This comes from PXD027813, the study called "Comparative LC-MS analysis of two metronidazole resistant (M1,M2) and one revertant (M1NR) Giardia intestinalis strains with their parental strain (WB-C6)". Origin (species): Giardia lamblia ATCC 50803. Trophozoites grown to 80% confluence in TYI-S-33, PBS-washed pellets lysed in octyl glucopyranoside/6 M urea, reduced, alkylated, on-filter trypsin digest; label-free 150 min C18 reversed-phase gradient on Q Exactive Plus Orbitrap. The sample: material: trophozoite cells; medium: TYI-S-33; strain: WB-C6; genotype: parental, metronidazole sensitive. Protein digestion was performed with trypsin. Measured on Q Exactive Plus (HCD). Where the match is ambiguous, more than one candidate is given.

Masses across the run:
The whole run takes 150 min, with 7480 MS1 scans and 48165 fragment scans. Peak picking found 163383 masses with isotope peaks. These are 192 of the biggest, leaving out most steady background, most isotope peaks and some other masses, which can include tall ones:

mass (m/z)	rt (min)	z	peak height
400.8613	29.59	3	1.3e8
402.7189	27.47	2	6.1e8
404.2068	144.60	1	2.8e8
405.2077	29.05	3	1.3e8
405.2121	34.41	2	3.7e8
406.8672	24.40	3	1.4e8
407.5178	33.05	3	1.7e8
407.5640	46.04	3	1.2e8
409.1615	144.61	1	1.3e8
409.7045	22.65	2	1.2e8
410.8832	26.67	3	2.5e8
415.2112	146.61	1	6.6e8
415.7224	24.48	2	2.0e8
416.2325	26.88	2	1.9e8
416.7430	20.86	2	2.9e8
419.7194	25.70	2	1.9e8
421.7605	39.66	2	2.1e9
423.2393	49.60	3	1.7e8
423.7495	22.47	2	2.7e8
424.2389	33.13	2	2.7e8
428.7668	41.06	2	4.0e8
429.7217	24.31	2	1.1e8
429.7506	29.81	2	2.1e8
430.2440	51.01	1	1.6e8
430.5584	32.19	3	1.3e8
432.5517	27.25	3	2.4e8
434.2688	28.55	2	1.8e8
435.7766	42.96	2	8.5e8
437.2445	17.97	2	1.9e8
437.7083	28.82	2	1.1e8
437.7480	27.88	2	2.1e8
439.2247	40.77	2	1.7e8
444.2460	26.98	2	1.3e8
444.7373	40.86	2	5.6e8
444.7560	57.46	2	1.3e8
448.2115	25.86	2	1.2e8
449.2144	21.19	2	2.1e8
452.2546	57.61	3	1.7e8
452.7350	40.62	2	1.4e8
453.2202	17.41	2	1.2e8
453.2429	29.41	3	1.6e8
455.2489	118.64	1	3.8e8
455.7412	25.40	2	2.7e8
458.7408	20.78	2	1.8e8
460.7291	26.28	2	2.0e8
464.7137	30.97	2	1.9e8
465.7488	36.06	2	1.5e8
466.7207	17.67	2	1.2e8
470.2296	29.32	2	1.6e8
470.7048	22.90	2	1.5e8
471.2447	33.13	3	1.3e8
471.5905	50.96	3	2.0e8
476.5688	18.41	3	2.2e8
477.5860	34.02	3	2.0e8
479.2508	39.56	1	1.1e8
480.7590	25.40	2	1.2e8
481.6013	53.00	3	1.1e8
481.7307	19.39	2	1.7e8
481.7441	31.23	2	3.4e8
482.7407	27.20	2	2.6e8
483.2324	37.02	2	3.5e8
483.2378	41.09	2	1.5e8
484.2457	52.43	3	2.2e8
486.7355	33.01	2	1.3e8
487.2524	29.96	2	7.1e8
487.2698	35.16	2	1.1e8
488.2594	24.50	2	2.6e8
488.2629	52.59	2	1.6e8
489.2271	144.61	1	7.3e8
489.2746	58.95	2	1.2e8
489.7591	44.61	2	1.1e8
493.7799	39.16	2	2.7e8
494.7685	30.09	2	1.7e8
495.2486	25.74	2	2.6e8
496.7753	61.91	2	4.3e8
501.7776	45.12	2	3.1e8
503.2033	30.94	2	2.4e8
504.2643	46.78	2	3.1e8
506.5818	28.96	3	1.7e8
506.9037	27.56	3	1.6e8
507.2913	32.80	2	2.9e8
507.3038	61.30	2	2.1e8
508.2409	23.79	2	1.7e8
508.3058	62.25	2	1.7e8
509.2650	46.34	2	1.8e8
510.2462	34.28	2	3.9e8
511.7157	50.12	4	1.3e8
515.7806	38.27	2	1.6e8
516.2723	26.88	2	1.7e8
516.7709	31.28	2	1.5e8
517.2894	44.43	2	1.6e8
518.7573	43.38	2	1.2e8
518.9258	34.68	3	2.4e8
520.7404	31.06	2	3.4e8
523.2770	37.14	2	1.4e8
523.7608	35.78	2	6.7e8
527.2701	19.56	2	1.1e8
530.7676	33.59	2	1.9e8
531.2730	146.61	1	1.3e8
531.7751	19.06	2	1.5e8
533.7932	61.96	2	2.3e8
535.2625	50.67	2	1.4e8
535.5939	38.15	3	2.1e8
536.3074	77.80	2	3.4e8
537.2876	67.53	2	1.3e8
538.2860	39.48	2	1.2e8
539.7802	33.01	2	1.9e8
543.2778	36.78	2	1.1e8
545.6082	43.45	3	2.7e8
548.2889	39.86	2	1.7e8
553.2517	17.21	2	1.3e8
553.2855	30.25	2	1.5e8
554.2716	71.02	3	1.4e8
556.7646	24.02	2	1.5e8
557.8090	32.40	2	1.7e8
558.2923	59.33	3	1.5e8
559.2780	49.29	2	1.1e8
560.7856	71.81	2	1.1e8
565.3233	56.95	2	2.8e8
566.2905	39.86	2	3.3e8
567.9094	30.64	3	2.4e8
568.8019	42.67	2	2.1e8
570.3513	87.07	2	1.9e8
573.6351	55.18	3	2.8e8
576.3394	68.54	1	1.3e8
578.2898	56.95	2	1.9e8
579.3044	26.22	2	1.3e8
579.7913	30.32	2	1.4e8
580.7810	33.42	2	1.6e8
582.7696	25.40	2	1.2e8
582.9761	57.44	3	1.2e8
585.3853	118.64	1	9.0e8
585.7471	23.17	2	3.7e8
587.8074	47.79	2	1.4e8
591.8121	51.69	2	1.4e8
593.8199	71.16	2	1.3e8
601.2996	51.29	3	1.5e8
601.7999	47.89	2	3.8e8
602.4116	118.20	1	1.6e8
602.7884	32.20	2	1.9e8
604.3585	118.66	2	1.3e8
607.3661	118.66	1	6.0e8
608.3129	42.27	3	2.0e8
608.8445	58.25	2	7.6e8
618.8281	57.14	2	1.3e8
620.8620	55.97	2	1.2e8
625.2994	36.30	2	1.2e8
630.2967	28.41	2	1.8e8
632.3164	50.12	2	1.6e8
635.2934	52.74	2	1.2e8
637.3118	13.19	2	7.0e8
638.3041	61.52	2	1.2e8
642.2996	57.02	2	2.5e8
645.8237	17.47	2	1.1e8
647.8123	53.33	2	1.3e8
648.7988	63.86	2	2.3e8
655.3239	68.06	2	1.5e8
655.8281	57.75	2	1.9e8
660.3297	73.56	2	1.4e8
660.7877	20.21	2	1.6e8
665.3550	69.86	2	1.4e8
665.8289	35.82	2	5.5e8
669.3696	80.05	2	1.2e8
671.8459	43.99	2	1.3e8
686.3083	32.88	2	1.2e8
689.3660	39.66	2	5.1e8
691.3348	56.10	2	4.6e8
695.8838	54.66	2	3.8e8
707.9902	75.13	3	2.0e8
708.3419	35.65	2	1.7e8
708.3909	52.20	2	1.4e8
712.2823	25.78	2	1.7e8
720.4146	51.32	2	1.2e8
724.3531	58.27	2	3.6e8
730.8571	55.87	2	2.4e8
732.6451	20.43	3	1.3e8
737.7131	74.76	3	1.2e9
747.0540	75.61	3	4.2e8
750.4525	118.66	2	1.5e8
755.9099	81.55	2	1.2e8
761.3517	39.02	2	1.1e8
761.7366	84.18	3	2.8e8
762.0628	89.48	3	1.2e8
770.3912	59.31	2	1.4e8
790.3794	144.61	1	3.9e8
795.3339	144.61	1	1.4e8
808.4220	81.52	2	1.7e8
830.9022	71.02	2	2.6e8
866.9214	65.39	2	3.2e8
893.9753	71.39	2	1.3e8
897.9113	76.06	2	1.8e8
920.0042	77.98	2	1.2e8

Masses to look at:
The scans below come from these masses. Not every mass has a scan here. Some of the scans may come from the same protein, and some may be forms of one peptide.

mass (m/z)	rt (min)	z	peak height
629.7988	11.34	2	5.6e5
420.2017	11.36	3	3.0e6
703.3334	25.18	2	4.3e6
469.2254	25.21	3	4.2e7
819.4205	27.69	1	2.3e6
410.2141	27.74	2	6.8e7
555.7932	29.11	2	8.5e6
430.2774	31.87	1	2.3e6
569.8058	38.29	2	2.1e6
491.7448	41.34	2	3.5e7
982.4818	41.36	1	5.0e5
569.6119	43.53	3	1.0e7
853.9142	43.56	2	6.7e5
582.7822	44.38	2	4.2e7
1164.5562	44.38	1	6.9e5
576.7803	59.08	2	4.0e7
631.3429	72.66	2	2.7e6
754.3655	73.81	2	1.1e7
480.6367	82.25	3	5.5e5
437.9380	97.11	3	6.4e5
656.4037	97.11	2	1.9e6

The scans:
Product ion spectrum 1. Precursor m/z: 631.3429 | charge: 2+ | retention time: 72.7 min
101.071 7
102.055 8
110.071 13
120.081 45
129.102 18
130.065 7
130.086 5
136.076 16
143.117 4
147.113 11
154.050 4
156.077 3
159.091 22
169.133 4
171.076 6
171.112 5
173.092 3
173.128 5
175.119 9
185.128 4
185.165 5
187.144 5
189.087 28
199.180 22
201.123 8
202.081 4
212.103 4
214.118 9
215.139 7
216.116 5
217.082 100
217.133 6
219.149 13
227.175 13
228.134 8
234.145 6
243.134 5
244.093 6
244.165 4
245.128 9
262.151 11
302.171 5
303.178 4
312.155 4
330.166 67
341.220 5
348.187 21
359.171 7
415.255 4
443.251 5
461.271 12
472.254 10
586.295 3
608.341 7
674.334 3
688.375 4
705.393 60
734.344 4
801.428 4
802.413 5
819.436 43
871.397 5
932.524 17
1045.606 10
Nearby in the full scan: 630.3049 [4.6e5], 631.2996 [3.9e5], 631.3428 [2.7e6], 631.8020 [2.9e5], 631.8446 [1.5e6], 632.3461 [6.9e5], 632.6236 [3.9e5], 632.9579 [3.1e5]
Ions assigned: 147.113 y1+, 234.145 y2+, 348.187 y3+, 461.271 y4+, 608.341 y5+, 705.393 y6+, 819.436 y7+, 932.524 y8+, 1045.606 y9+, 217.082 b2+, 330.166 b3+, 443.251 b4+, 129.102 y1-H2O+, 130.086 y1-NH3+, 802.413 y7-NH3+, 312.155 b3-H2O+, 189.087 a2+, 302.171 a3+, 415.255 a4+, 199.180 LI-CO internal, 202.081 NS internal, 212.103 NP internal, 215.139 EL-CO internal, 217.133 PF-CO internal, 227.175 LI internal, 228.134 IN internal, 243.134 EL internal, 245.128 PF internal, 341.220 LIN internal, 359.171 NPF internal, 472.254 INPF internal, 102.055 Imm-E, 120.081 Imm-F
Suggested sequence: SELINPFINSK
Confidence in the match: 99%
From: Sec13 (GL50803_00137698, A8B9T4)

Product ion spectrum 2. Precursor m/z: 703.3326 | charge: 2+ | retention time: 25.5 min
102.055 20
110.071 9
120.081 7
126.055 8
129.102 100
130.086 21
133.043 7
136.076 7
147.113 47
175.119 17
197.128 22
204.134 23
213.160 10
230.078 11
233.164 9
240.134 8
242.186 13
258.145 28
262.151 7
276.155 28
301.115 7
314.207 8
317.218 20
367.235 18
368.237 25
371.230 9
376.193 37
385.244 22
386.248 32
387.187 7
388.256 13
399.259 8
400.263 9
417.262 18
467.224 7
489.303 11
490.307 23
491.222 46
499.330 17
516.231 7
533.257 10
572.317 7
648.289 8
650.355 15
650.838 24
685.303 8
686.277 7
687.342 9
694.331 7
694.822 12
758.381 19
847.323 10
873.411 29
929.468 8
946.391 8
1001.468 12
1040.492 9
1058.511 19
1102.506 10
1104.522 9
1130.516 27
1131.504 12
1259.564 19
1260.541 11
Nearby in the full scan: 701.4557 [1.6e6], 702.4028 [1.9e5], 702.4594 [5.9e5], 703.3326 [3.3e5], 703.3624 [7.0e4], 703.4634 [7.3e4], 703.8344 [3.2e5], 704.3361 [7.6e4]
Ions assigned: 147.113 y1+, 276.155 y2+, 533.257 y4+, 648.289 y5+, 417.262 b3+, 758.381 b6+, 873.411 b7+, 1001.468 b8+, 1130.516 b9+, 1259.564 b10+, 129.102 y1-H2O+, 130.086 y1-NH3+, 258.145 y2-H2O+, 387.187 y3-H2O+, 516.231 y4-NH3+, 233.164 a2+, 694.331 prec-H2O++, 694.822 prec-NH3++, 102.055 Imm-E, 120.081 Imm-F
Suggested sequence: FIRPEDDQEEK
Confidence in the match: 99%
From: Delta giardin (GL50803_0086676, A0A644FAT1)

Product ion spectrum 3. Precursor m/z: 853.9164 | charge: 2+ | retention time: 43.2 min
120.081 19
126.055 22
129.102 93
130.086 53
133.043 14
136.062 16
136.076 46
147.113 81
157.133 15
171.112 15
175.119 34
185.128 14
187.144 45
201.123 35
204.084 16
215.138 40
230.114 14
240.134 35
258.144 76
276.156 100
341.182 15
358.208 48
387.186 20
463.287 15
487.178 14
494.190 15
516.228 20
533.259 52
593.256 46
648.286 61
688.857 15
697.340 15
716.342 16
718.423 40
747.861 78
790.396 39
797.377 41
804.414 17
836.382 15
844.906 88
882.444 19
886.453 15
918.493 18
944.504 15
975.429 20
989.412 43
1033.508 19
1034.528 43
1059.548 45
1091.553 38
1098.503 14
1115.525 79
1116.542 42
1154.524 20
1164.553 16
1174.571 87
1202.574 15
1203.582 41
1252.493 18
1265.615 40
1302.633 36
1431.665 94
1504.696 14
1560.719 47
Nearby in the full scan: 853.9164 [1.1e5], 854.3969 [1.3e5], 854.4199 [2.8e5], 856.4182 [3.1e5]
Against scan 2, this peptide measures about 301.17 Da heavier. Shared peaks include that scan's y1+, y2+, y4+ and y5+. Shifted by that mass: that scan's b3+ to 718.423 (b6+ here), b6+ to 1059.548 (b9+ here), b7+ to 1174.571 (b10+ here), b8+ to 1302.633 (b11+ here), b9+ to 1431.665 (b12+ here).
Ions assigned: 147.113 y1+, 276.156 y2+, 533.259 y4+, 648.286 y5+, 989.412 y8+, 797.377 y13++, 201.123 b2+, 718.423 b6+, 944.504 b8+, 1059.548 b9+, 1174.571 b10+, 1302.633 b11+, 1431.665 b12+, 716.342 b12++, 1560.719 b13+, 129.102 y1-H2O+, 130.086 y1-NH3+, 258.144 y2-H2O+, 387.186 y3-H2O+, 516.228 y4-NH3+, 844.906 prec-H2O++, 120.081 Imm-F
Suggested sequence: ISTFIRPEDDQEEK
Confidence in the match: 99%
From: Delta giardin (GL50803_0086676, A0A644FAT1)

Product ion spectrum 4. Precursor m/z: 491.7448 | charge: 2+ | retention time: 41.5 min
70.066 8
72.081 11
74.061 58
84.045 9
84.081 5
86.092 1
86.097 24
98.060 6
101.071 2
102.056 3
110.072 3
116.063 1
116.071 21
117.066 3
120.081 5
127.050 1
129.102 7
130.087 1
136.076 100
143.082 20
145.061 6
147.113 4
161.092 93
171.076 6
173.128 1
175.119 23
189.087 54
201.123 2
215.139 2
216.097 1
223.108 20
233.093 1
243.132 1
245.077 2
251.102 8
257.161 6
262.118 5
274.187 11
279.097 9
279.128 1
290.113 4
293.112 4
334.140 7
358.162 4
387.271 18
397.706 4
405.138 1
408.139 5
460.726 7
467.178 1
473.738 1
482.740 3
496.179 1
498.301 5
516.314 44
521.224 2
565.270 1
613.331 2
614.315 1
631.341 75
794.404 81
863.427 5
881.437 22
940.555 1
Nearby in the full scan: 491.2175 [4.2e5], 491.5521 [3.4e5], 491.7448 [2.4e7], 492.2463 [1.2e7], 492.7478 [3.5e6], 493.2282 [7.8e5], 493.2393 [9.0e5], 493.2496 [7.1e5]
Ions assigned: 175.119 y1+, 274.187 y2+, 387.271 y3+, 516.314 y4+, 631.341 y5+, 794.404 y6+, 397.706 y6++, 881.437 y7+, 189.087 b2+, 467.178 b4+, 257.161 y2-NH3+, 498.301 y4-H2O+, 613.331 y5-H2O+, 614.315 y5-NH3+, 863.427 y7-H2O+, 171.076 b2-H2O+, 334.140 b3-H2O+, 74.061 a1+, 161.092 a2+, 482.740 prec-H2O++, 215.139 EI-CO internal, 223.108 SY-CO internal, 233.093 SY-H2O internal, 243.132 EI internal, 245.077 DE internal, 251.102 SY internal, 279.097 YD internal, 358.162 DEI internal, 408.139 YDE internal, 521.224 YDEI internal, 72.081 Imm-V, 84.045 Imm-E-H2O, 86.097 Imm-L/I, 102.056 Imm-E, 136.076 Imm-Y
Suggested sequence: TSYDEIVR
Confidence in the match: 99%
From: Delta giardin (GL50803_0086676, A0A644FAT1)

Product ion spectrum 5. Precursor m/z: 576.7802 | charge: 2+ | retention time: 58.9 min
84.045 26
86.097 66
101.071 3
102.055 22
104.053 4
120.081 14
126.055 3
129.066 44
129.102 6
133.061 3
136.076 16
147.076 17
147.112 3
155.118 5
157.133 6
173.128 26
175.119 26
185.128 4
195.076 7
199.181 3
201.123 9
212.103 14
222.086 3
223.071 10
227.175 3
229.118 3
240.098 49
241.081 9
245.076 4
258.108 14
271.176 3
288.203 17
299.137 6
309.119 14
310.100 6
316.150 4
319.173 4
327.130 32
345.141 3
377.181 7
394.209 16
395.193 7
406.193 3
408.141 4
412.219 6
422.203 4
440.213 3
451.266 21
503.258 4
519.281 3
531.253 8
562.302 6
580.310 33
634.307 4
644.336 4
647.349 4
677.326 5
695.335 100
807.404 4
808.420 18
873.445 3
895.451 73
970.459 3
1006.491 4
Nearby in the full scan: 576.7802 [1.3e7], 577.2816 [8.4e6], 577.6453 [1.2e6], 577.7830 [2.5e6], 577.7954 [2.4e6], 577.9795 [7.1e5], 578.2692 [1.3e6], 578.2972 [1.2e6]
Ions assigned: 175.119 y1+, 288.203 y2+, 451.266 y3+, 580.310 y4+, 695.335 y5+, 808.420 y6+, 895.451 y7+, 258.108 b2+, 345.141 b3+, 271.176 y2-NH3+, 562.302 y4-H2O+, 677.326 y5-H2O+, 1006.491 y8-NH3+, 503.258 y8-H2O++, 240.098 b2-H2O+, 241.081 b2-NH3+, 327.130 b3-H2O+, 440.213 b4-H2O+, 102.055 a1+, 173.128 SI-CO internal, 201.123 SI internal, 229.118 ID internal, 245.076 DE internal, 316.150 SID internal, 408.141 DEY internal, 84.045 Imm-E-H2O, 86.097 Imm-L/I, 101.071 Imm-Q, 136.076 Imm-Y
Suggested sequence: EQSIDEYLR
Confidence in the match: 99%
From: Delta giardin (GL50803_0086676, A0A644FAT1)

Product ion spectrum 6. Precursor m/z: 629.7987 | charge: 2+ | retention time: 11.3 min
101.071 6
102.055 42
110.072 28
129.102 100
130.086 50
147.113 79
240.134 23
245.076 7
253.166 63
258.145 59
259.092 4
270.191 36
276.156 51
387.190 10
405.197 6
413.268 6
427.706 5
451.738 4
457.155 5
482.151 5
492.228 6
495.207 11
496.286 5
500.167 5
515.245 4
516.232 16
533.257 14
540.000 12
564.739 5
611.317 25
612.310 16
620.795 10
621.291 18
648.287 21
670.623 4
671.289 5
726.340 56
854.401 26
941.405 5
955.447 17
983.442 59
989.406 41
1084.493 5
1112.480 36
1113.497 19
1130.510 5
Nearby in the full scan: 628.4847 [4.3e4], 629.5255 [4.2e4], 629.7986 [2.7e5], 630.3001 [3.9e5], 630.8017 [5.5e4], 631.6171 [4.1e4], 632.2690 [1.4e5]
Against scan 2, this peptide measures about 147.07 Da lighter. Recurring here: that scan's y1+, y2+, y4+ and y5+. Shifted by that mass: that scan's b3+ to 270.191 (b2+ here), b6+ to 611.317 (b5+ here), b7+ to 726.340 (b6+ here), b8+ to 854.401 (b7+ here), b9+ to 983.442 (b8+ here).
Ions assigned: 147.113 y1+, 276.156 y2+, 405.197 y3+, 533.257 y4+, 648.287 y5+, 989.406 y8+, 495.207 y8++, 270.191 b2+, 496.286 b4+, 611.317 b5+, 726.340 b6+, 854.401 b7+, 427.706 b7++, 983.442 b8+, 492.228 b8++, 1112.480 b9+, 129.102 y1-H2O+, 130.086 y1-NH3+, 258.145 y2-H2O+, 387.190 y3-H2O+, 515.245 y4-H2O+, 516.232 y4-NH3+, 564.739 y9-NH3++, 253.166 b2-NH3+, 955.447 a8+, 1084.493 a9+, 620.795 prec-H2O++, 621.291 prec-NH3++, 245.076 ED internal, 259.092 EE internal, 457.155 PEDD internal, 101.071 Imm-Q, 102.055 Imm-E
Suggested sequence: IRPEDDQEEK
Confidence in the match: 99%
From: Delta giardin (GL50803_0086676, A0A644FAT1)

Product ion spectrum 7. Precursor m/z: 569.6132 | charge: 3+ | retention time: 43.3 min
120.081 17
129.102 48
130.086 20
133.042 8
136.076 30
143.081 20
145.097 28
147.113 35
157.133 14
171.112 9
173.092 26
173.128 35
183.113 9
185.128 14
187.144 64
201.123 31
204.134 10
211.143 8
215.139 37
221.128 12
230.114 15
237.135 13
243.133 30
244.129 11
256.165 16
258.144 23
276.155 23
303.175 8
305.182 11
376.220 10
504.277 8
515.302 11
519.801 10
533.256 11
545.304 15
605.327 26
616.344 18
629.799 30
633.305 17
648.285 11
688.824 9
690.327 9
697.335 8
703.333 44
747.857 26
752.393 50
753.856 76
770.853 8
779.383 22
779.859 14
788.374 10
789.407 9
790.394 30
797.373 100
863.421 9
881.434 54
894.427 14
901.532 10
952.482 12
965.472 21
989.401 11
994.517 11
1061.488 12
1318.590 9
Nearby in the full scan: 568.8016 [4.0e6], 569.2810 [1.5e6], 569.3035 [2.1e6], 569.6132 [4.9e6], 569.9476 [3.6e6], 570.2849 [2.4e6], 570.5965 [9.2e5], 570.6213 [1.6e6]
The same neutral mass as scan 3, at another charge and at about the same time. The peaks in common include scan 3's b2+, y1+, y2+, y4+, y5+, y8+ and y13++.
Ions assigned: 147.113 y1+, 276.155 y2+, 533.256 y4+, 648.285 y5+, 989.401 y8+, 629.799 y10++, 703.333 y11++, 753.856 y12++, 797.373 y13++, 201.123 b2+, 129.102 y1-H2O+, 130.086 y1-NH3+, 258.144 y2-H2O+, 788.374 y13-H2O++, 183.113 b2-H2O+, 173.128 a2+, 120.081 Imm-F
Suggested sequence: ISTFIRPEDDQEEK
Confidence in the match: 99%
From: Delta giardin (GL50803_0086676, A0A644FAT1)
Probably mixed in: AAIEFTQATGK (2+), giving 143.081 b2+, 204.134 y2+, 256.165 b3+, 305.182 y3+, 376.220 y4+, 504.277 y5+, 605.327 y6+, 752.393 y7+, 881.434 y8+, 994.517 y9+

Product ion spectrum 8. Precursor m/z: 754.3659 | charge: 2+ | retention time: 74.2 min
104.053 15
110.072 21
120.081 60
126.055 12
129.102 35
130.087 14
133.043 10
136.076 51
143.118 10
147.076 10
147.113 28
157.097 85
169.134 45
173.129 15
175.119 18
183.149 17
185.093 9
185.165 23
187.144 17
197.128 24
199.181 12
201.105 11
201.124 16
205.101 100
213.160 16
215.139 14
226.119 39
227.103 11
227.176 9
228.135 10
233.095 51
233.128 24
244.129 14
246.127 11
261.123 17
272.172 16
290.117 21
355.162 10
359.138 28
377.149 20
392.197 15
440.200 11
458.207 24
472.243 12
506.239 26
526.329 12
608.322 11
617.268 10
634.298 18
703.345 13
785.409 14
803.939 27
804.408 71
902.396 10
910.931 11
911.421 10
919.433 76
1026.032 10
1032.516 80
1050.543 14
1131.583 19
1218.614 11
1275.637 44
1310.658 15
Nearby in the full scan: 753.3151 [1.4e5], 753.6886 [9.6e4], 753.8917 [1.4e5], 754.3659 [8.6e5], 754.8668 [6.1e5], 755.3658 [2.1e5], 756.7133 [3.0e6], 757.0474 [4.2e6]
Ions assigned: 147.113 y1+, 392.197 y3+, 506.239 y4+, 634.298 y5+, 804.408 y7+, 919.433 y8+, 1032.516 y9+, 1131.583 y10+, 1218.614 y11+, 1275.637 y12+, 233.095 b2+, 290.117 b3+, 377.149 b4+, 129.102 y1-H2O+, 130.087 y1-NH3+, 617.268 y5-NH3+, 902.396 y8-NH3+, 359.138 b4-H2O+, 458.207 b5-H2O+, 205.101 a2+, 185.165 VL-CO internal, 213.160 VL internal, 226.119 GSV-H2O internal, 244.129 GSV internal, 104.053 Imm-M
Suggested sequence: TMGSVLDGLQNNMK
Confidence in the match: 99%
From: Delta giardin (GL50803_0086676, A0A644FAT1)

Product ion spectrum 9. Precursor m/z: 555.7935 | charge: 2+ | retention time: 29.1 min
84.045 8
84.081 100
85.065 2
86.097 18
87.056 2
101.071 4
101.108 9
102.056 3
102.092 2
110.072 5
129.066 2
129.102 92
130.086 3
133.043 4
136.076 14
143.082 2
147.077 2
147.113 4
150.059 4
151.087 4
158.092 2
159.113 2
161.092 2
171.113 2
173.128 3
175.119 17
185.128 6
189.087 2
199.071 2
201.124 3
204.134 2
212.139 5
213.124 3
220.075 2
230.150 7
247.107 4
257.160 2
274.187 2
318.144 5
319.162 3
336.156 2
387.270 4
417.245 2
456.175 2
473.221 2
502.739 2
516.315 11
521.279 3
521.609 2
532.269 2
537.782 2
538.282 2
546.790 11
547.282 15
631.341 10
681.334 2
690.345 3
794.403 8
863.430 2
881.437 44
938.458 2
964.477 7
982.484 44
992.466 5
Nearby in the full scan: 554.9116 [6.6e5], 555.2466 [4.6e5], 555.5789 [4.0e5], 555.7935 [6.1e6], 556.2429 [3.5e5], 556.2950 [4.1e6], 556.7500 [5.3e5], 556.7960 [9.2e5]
Compared with scan 4, the neutral mass is about 128.10 Da heavier. Shared peaks include scan 4's y1+, y2+, y3+, y4+, y5+, y6+ and y7+.
Ions assigned: 175.119 y1+, 274.187 y2+, 387.270 y3+, 516.315 y4+, 631.341 y5+, 794.403 y6+, 881.437 y7+, 982.484 y8+, 230.150 b2+, 158.092 y1-NH3+, 257.160 y2-NH3+, 863.430 y7-H2O+, 964.477 y8-H2O+, 212.139 b2-H2O+, 213.124 b2-NH3+, 101.108 a1+, 546.790 prec-H2O++, 547.282 prec-NH3++, 161.092 TS-CO internal, 189.087 TS internal, 84.045 Imm-E-H2O, 84.081 Imm-K-NH3, 86.097 Imm-L/I, 102.056 Imm-E, 136.076 Imm-Y
Suggested sequence: KTSYDEIVR
Confidence in the match: 99%
From: Delta giardin (GL50803_0086676, A0A644FAT1)

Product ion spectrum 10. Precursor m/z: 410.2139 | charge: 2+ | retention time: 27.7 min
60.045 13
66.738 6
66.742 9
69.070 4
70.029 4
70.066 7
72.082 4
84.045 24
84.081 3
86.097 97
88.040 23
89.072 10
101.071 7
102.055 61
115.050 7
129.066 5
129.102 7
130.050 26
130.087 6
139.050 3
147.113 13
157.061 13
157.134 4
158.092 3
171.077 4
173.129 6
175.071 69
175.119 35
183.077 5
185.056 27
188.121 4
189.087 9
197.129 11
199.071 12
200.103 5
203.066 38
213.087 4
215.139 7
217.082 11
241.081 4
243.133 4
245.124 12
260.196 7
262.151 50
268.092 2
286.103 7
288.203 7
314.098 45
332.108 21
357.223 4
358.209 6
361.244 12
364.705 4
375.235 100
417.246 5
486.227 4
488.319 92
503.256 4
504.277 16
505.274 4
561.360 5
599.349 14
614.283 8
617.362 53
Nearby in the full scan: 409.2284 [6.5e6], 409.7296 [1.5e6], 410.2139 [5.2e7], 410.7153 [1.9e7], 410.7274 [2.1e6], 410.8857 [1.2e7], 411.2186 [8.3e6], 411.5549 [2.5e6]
Ions assigned: 175.119 y1+, 262.151 y2+, 375.235 y3+, 488.319 y4+, 617.362 y5+, 203.066 b2+, 332.108 b3+, 158.092 y1-NH3+, 245.124 y2-NH3+, 357.223 y3-H2O+, 358.209 y3-NH3+, 599.349 y5-H2O+, 185.056 b2-H2O+, 314.098 b3-H2O+, 88.040 a1+, 175.071 a2+, 189.087 SE-CO internal, 199.071 SE-H2O internal, 215.139 EI-CO internal, 217.082 SE internal, 243.133 EI internal, 60.045 Imm-S, 84.045 Imm-E-H2O, 86.097 Imm-L/I, 102.055 Imm-E
Suggested sequence: DSEILSR
Confidence in the match: 99%
From: Delta giardin (GL50803_0086676, A0A644FAT1)

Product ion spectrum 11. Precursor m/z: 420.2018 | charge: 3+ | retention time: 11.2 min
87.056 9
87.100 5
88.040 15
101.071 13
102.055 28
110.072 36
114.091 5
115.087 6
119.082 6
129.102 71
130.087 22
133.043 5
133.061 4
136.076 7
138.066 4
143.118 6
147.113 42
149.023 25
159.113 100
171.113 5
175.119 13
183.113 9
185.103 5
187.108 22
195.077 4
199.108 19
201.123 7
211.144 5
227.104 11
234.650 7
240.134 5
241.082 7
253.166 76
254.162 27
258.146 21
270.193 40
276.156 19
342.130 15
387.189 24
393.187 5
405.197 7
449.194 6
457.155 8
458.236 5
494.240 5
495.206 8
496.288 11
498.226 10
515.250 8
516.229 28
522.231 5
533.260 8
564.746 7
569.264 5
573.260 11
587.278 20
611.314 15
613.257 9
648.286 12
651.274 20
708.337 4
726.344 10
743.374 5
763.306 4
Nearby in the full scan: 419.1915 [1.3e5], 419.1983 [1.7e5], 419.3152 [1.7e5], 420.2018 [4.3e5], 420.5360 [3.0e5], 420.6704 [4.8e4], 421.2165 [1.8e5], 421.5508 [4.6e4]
The same neutral mass as scan 6, at another charge and at about the same time. The peaks in common include that scan's b5+, b6+, y1+, y2+, y3+, y4+, y5+ and y8++.
Ions assigned: 147.113 y1+, 276.156 y2+, 405.197 y3+, 533.260 y4+, 648.286 y5+, 763.306 y6+, 495.206 y8++, 573.260 y9++, 270.193 b2+, 496.288 b4+, 611.314 b5+, 726.344 b6+, 129.102 y1-H2O+, 130.087 y1-NH3+, 258.146 y2-H2O+, 387.189 y3-H2O+, 515.250 y4-H2O+, 516.229 y4-NH3+, 564.746 y9-NH3++, 253.166 b2-NH3+, 175.119 b3-H2O++, 240.134 b4-NH3++, 708.337 b6-H2O+, 199.108 PE-CO internal, 227.104 PE internal, 254.162 RP internal, 342.130 PED internal, 457.155 PEDD internal, 88.040 Imm-D, 101.071 Imm-Q, 102.055 Imm-E
Suggested sequence: IRPEDDQEEK
Confidence in the match: 99%
From: Delta giardin (GL50803_0086676, A0A644FAT1)

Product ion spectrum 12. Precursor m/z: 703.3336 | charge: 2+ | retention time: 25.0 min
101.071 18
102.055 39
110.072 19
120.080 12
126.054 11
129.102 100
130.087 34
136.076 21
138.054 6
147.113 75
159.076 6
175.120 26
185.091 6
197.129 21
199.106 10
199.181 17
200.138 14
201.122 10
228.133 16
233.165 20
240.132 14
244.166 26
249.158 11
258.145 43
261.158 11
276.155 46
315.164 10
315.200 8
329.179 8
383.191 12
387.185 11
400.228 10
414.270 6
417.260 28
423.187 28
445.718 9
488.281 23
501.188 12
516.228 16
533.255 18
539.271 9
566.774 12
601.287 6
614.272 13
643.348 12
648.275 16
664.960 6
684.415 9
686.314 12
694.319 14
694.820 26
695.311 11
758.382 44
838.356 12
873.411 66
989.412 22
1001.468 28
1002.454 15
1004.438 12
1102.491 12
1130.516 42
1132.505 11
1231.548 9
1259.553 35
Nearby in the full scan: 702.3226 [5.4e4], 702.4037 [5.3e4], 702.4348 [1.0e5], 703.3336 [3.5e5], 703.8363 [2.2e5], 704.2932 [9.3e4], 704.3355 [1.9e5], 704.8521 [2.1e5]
Same precursor as scan 2. Recurring here: scan 2's b7+, b8+, b9+, b10+, y1+, y2+, y4+ and y5+.
Ions assigned: 147.113 y1+, 276.155 y2+, 533.255 y4+, 648.275 y5+, 989.412 y8+, 261.158 b2+, 417.260 b3+, 643.348 b5+, 758.382 b6+, 873.411 b7+, 1001.468 b8+, 1130.516 b9+, 1259.553 b10+, 129.102 y1-H2O+, 130.087 y1-NH3+, 258.145 y2-H2O+, 387.185 y3-H2O+, 516.228 y4-NH3+, 400.228 b3-NH3+, 233.165 a2+, 694.319 prec-H2O++, 694.820 prec-NH3++, 101.071 Imm-Q, 102.055 Imm-E, 120.080 Imm-F
Suggested sequence: FIRPEDDQEEK
Confidence in the match: 99%
From: Delta giardin (GL50803_0086676, A0A644FAT1)

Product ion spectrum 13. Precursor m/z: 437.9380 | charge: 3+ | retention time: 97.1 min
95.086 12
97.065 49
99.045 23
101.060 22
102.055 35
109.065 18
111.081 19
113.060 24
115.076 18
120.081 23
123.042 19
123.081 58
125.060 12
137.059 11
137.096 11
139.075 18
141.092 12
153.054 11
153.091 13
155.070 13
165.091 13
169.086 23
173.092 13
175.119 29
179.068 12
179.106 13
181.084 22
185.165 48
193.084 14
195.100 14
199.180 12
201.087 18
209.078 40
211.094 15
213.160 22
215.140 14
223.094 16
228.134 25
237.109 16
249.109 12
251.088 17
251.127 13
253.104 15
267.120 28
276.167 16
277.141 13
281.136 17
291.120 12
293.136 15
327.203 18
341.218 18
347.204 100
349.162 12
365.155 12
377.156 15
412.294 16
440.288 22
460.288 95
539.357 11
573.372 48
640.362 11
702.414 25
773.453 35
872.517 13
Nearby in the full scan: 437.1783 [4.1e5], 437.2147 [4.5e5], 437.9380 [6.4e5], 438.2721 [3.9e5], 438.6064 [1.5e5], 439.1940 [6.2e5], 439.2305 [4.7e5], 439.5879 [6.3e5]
Ions assigned: 175.119 y1+, 276.167 y2+, 347.204 y3+, 460.288 y4+, 573.372 y5+, 702.414 y6+, 773.453 y7+, 872.517 y8+, 213.160 b2+, 341.218 b4+, 440.288 b5+, 539.357 b6+, 185.165 a2+, 412.294 a5+, 228.134 AGV internal, 327.203 AGVV internal, 102.055 Imm-E
Suggested sequence: VLAGVVAELIATR
Confidence in the match: 99%
From: Delta giardin (GL50803_0086676, A0A644FAT1)

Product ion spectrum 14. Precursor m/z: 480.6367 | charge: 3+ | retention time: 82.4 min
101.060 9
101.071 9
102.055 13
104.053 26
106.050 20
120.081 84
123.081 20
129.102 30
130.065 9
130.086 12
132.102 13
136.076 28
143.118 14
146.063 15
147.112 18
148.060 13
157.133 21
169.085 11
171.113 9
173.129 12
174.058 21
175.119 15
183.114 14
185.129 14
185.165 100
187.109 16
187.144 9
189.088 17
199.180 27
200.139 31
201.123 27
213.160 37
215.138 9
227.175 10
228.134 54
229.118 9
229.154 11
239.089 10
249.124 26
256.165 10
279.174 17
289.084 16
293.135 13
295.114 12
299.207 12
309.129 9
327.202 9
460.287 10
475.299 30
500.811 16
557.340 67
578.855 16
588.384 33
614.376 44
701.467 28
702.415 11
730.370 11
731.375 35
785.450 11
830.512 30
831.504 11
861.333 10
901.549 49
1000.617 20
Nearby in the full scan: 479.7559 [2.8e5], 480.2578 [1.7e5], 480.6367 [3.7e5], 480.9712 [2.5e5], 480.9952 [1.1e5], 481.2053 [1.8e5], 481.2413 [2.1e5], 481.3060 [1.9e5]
Relative to scan 13, this peptide measures about 128.10 Da heavier. Recurring here: that scan's b2+. Moved by the same mass: that scan's y3+ to 475.299 (y4+ here), y4+ to 588.384 (y5+ here), y5+ to 701.467 (y6+ here), y6+ to 830.512 (y7+ here), y7+ to 901.549 (y8+ here).
Ions assigned: 147.112 y1+, 475.299 y4+, 588.384 y5+, 701.467 y6+, 830.512 y7+, 901.549 y8+, 1000.617 y9+, 500.811 y9++, 578.855 y11++, 614.376 y12++, 213.160 b2+, 129.102 y1-H2O+, 130.086 y1-NH3+, 185.165 a2+, 228.134 AGV internal, 256.165 GVV internal, 327.202 AGVV internal, 102.055 Imm-E
Suggested sequence: VLAGVVAELIATRK
Confidence in the match: 99%
From: Delta giardin (GL50803_0086676, A0A644FAT1)

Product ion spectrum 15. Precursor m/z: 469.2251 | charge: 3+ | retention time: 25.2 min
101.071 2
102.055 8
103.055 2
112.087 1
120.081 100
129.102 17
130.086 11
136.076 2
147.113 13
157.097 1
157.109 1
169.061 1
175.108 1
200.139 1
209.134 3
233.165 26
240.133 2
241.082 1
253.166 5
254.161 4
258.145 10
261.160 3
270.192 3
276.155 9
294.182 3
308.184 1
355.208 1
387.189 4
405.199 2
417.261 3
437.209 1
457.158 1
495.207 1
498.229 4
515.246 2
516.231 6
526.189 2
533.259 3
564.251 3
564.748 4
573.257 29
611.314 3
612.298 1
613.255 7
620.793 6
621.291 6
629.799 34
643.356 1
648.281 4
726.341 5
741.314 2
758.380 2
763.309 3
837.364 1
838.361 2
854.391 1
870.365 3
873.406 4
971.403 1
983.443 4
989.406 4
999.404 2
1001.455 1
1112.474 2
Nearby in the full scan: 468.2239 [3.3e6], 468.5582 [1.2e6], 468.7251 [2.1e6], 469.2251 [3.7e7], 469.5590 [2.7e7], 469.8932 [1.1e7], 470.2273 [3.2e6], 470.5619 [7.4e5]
Same neutral mass as scan 12, in a different charge state and at about the same time. Shared peaks include scan 12's b5+, b6+, b7+, y1+, y2+, y4+, y5+ and y8+.
Ions assigned: 147.113 y1+, 276.155 y2+, 405.199 y3+, 533.259 y4+, 648.281 y5+, 763.309 y6+, 989.406 y8+, 495.207 y8++, 573.257 y9++, 629.799 y10++, 261.160 b2+, 417.261 b3+, 209.134 b3++, 643.356 b5+, 758.380 b6+, 873.406 b7+, 437.209 b7++, 129.102 y1-H2O+, 130.086 y1-NH3+, 258.145 y2-H2O+, 387.189 y3-H2O+, 515.246 y4-H2O+, 516.231 y4-NH3+, 971.403 y8-H2O+, 564.251 y9-H2O++, 564.748 y9-NH3++, 620.793 y10-H2O++, 621.291 y10-NH3++, 233.165 a2+, 254.161 RP internal, 270.192 IR internal, 457.158 PEDD internal, 498.229 RPED internal, 101.071 Imm-Q, 102.055 Imm-E, 112.087 Imm-R-NH3, 120.081 Imm-F
Suggested sequence: FIRPEDDQEEK
Confidence in the match: 99%
From: Delta giardin (GL50803_0086676, A0A644FAT1)

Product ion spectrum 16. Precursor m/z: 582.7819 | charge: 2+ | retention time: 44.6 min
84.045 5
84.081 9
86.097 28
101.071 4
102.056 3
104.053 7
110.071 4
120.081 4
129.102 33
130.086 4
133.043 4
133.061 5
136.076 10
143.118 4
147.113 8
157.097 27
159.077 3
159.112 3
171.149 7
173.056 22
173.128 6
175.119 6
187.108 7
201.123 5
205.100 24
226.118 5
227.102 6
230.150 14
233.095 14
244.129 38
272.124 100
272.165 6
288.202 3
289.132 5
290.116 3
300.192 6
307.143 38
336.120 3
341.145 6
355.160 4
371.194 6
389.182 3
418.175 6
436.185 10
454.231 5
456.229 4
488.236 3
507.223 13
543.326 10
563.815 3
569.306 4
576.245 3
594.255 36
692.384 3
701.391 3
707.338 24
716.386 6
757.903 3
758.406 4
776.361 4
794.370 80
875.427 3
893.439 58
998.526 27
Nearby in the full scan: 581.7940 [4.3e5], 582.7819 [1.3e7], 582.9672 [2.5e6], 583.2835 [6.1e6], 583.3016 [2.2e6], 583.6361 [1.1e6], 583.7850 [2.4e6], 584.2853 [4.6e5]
Ions assigned: 147.113 y1+, 307.143 y2+, 436.185 y3+, 507.223 y4+, 594.255 y5+, 707.338 y6+, 794.370 y7+, 893.439 y8+, 173.056 b2+, 272.124 b3+, 371.194 b4+, 129.102 y1-H2O+, 130.086 y1-NH3+, 289.132 y2-H2O+, 290.116 y2-NH3+, 418.175 y3-H2O+, 576.245 y5-H2O+, 776.361 y7-H2O+, 875.427 y8-H2O+, 244.129 a3+, 157.097 GV internal, 159.077 SA internal, 159.112 VS-CO internal, 173.128 SL-CO internal, 187.108 VS internal, 201.123 SL internal, 300.192 VSL internal, 84.045 Imm-E-H2O, 84.081 Imm-K-NH3, 86.097 Imm-L/I, 102.056 Imm-E, 133.043 Imm-C(cam)
Suggested sequence: DGVVSLSAEC[Carbamidomethyl]K
Confidence in the match: 99%
From: Delta giardin (GL50803_0086676, A0A644FAT1)

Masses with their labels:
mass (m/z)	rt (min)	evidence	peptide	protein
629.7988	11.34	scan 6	IRPEDDQEEK	Delta giardin (A0A644FAT1)
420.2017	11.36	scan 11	IRPEDDQEEK	Delta giardin (A0A644FAT1)
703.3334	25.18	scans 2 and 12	FIRPEDDQEEK	Delta giardin (A0A644FAT1)
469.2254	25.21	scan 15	FIRPEDDQEEK	Delta giardin (A0A644FAT1)
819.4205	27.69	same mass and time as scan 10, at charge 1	DSEILSR	Delta giardin (A0A644FAT1)
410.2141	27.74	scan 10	DSEILSR	Delta giardin (A0A644FAT1)
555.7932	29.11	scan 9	KTSYDEIVR	Delta giardin (A0A644FAT1)
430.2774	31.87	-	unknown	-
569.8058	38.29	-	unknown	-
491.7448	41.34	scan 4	TSYDEIVR	Delta giardin (A0A644FAT1)
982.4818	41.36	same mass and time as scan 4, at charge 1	TSYDEIVR	Delta giardin (A0A644FAT1)
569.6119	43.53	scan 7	ISTFIRPEDDQEEK	Delta giardin (A0A644FAT1)
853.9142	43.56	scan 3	ISTFIRPEDDQEEK	Delta giardin (A0A644FAT1)
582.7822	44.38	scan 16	DGVVSLSAEC[Carbamidomethyl]K	Delta giardin (A0A644FAT1)
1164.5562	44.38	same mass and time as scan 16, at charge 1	DGVVSLSAEC[Carbamidomethyl]K	Delta giardin (A0A644FAT1)
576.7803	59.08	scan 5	EQSIDEYLR	Delta giardin (A0A644FAT1)
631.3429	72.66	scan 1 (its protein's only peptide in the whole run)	SELINPFINSK	Sec13 (A8B9T4) (rests on one peptide)
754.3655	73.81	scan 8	TMGSVLDGLQNNMK	Delta giardin (A0A644FAT1)
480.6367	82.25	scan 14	VLAGVVAELIATRK	Delta giardin (A0A644FAT1)
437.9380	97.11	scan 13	VLAGVVAELIATR	Delta giardin (A0A644FAT1)
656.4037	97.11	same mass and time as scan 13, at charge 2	VLAGVVAELIATR	Delta giardin (A0A644FAT1)

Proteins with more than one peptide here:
- Scans 2, 3, 4, 5, 6, 7, 8, 9, 10, 11, 12, 13, 14, 15 and 16: 11 peptides of Delta giardin (GL50803_0086676, A0A644FAT1). These scans cover residues 181-196, 204-250 and 252-265 of its 268 residues.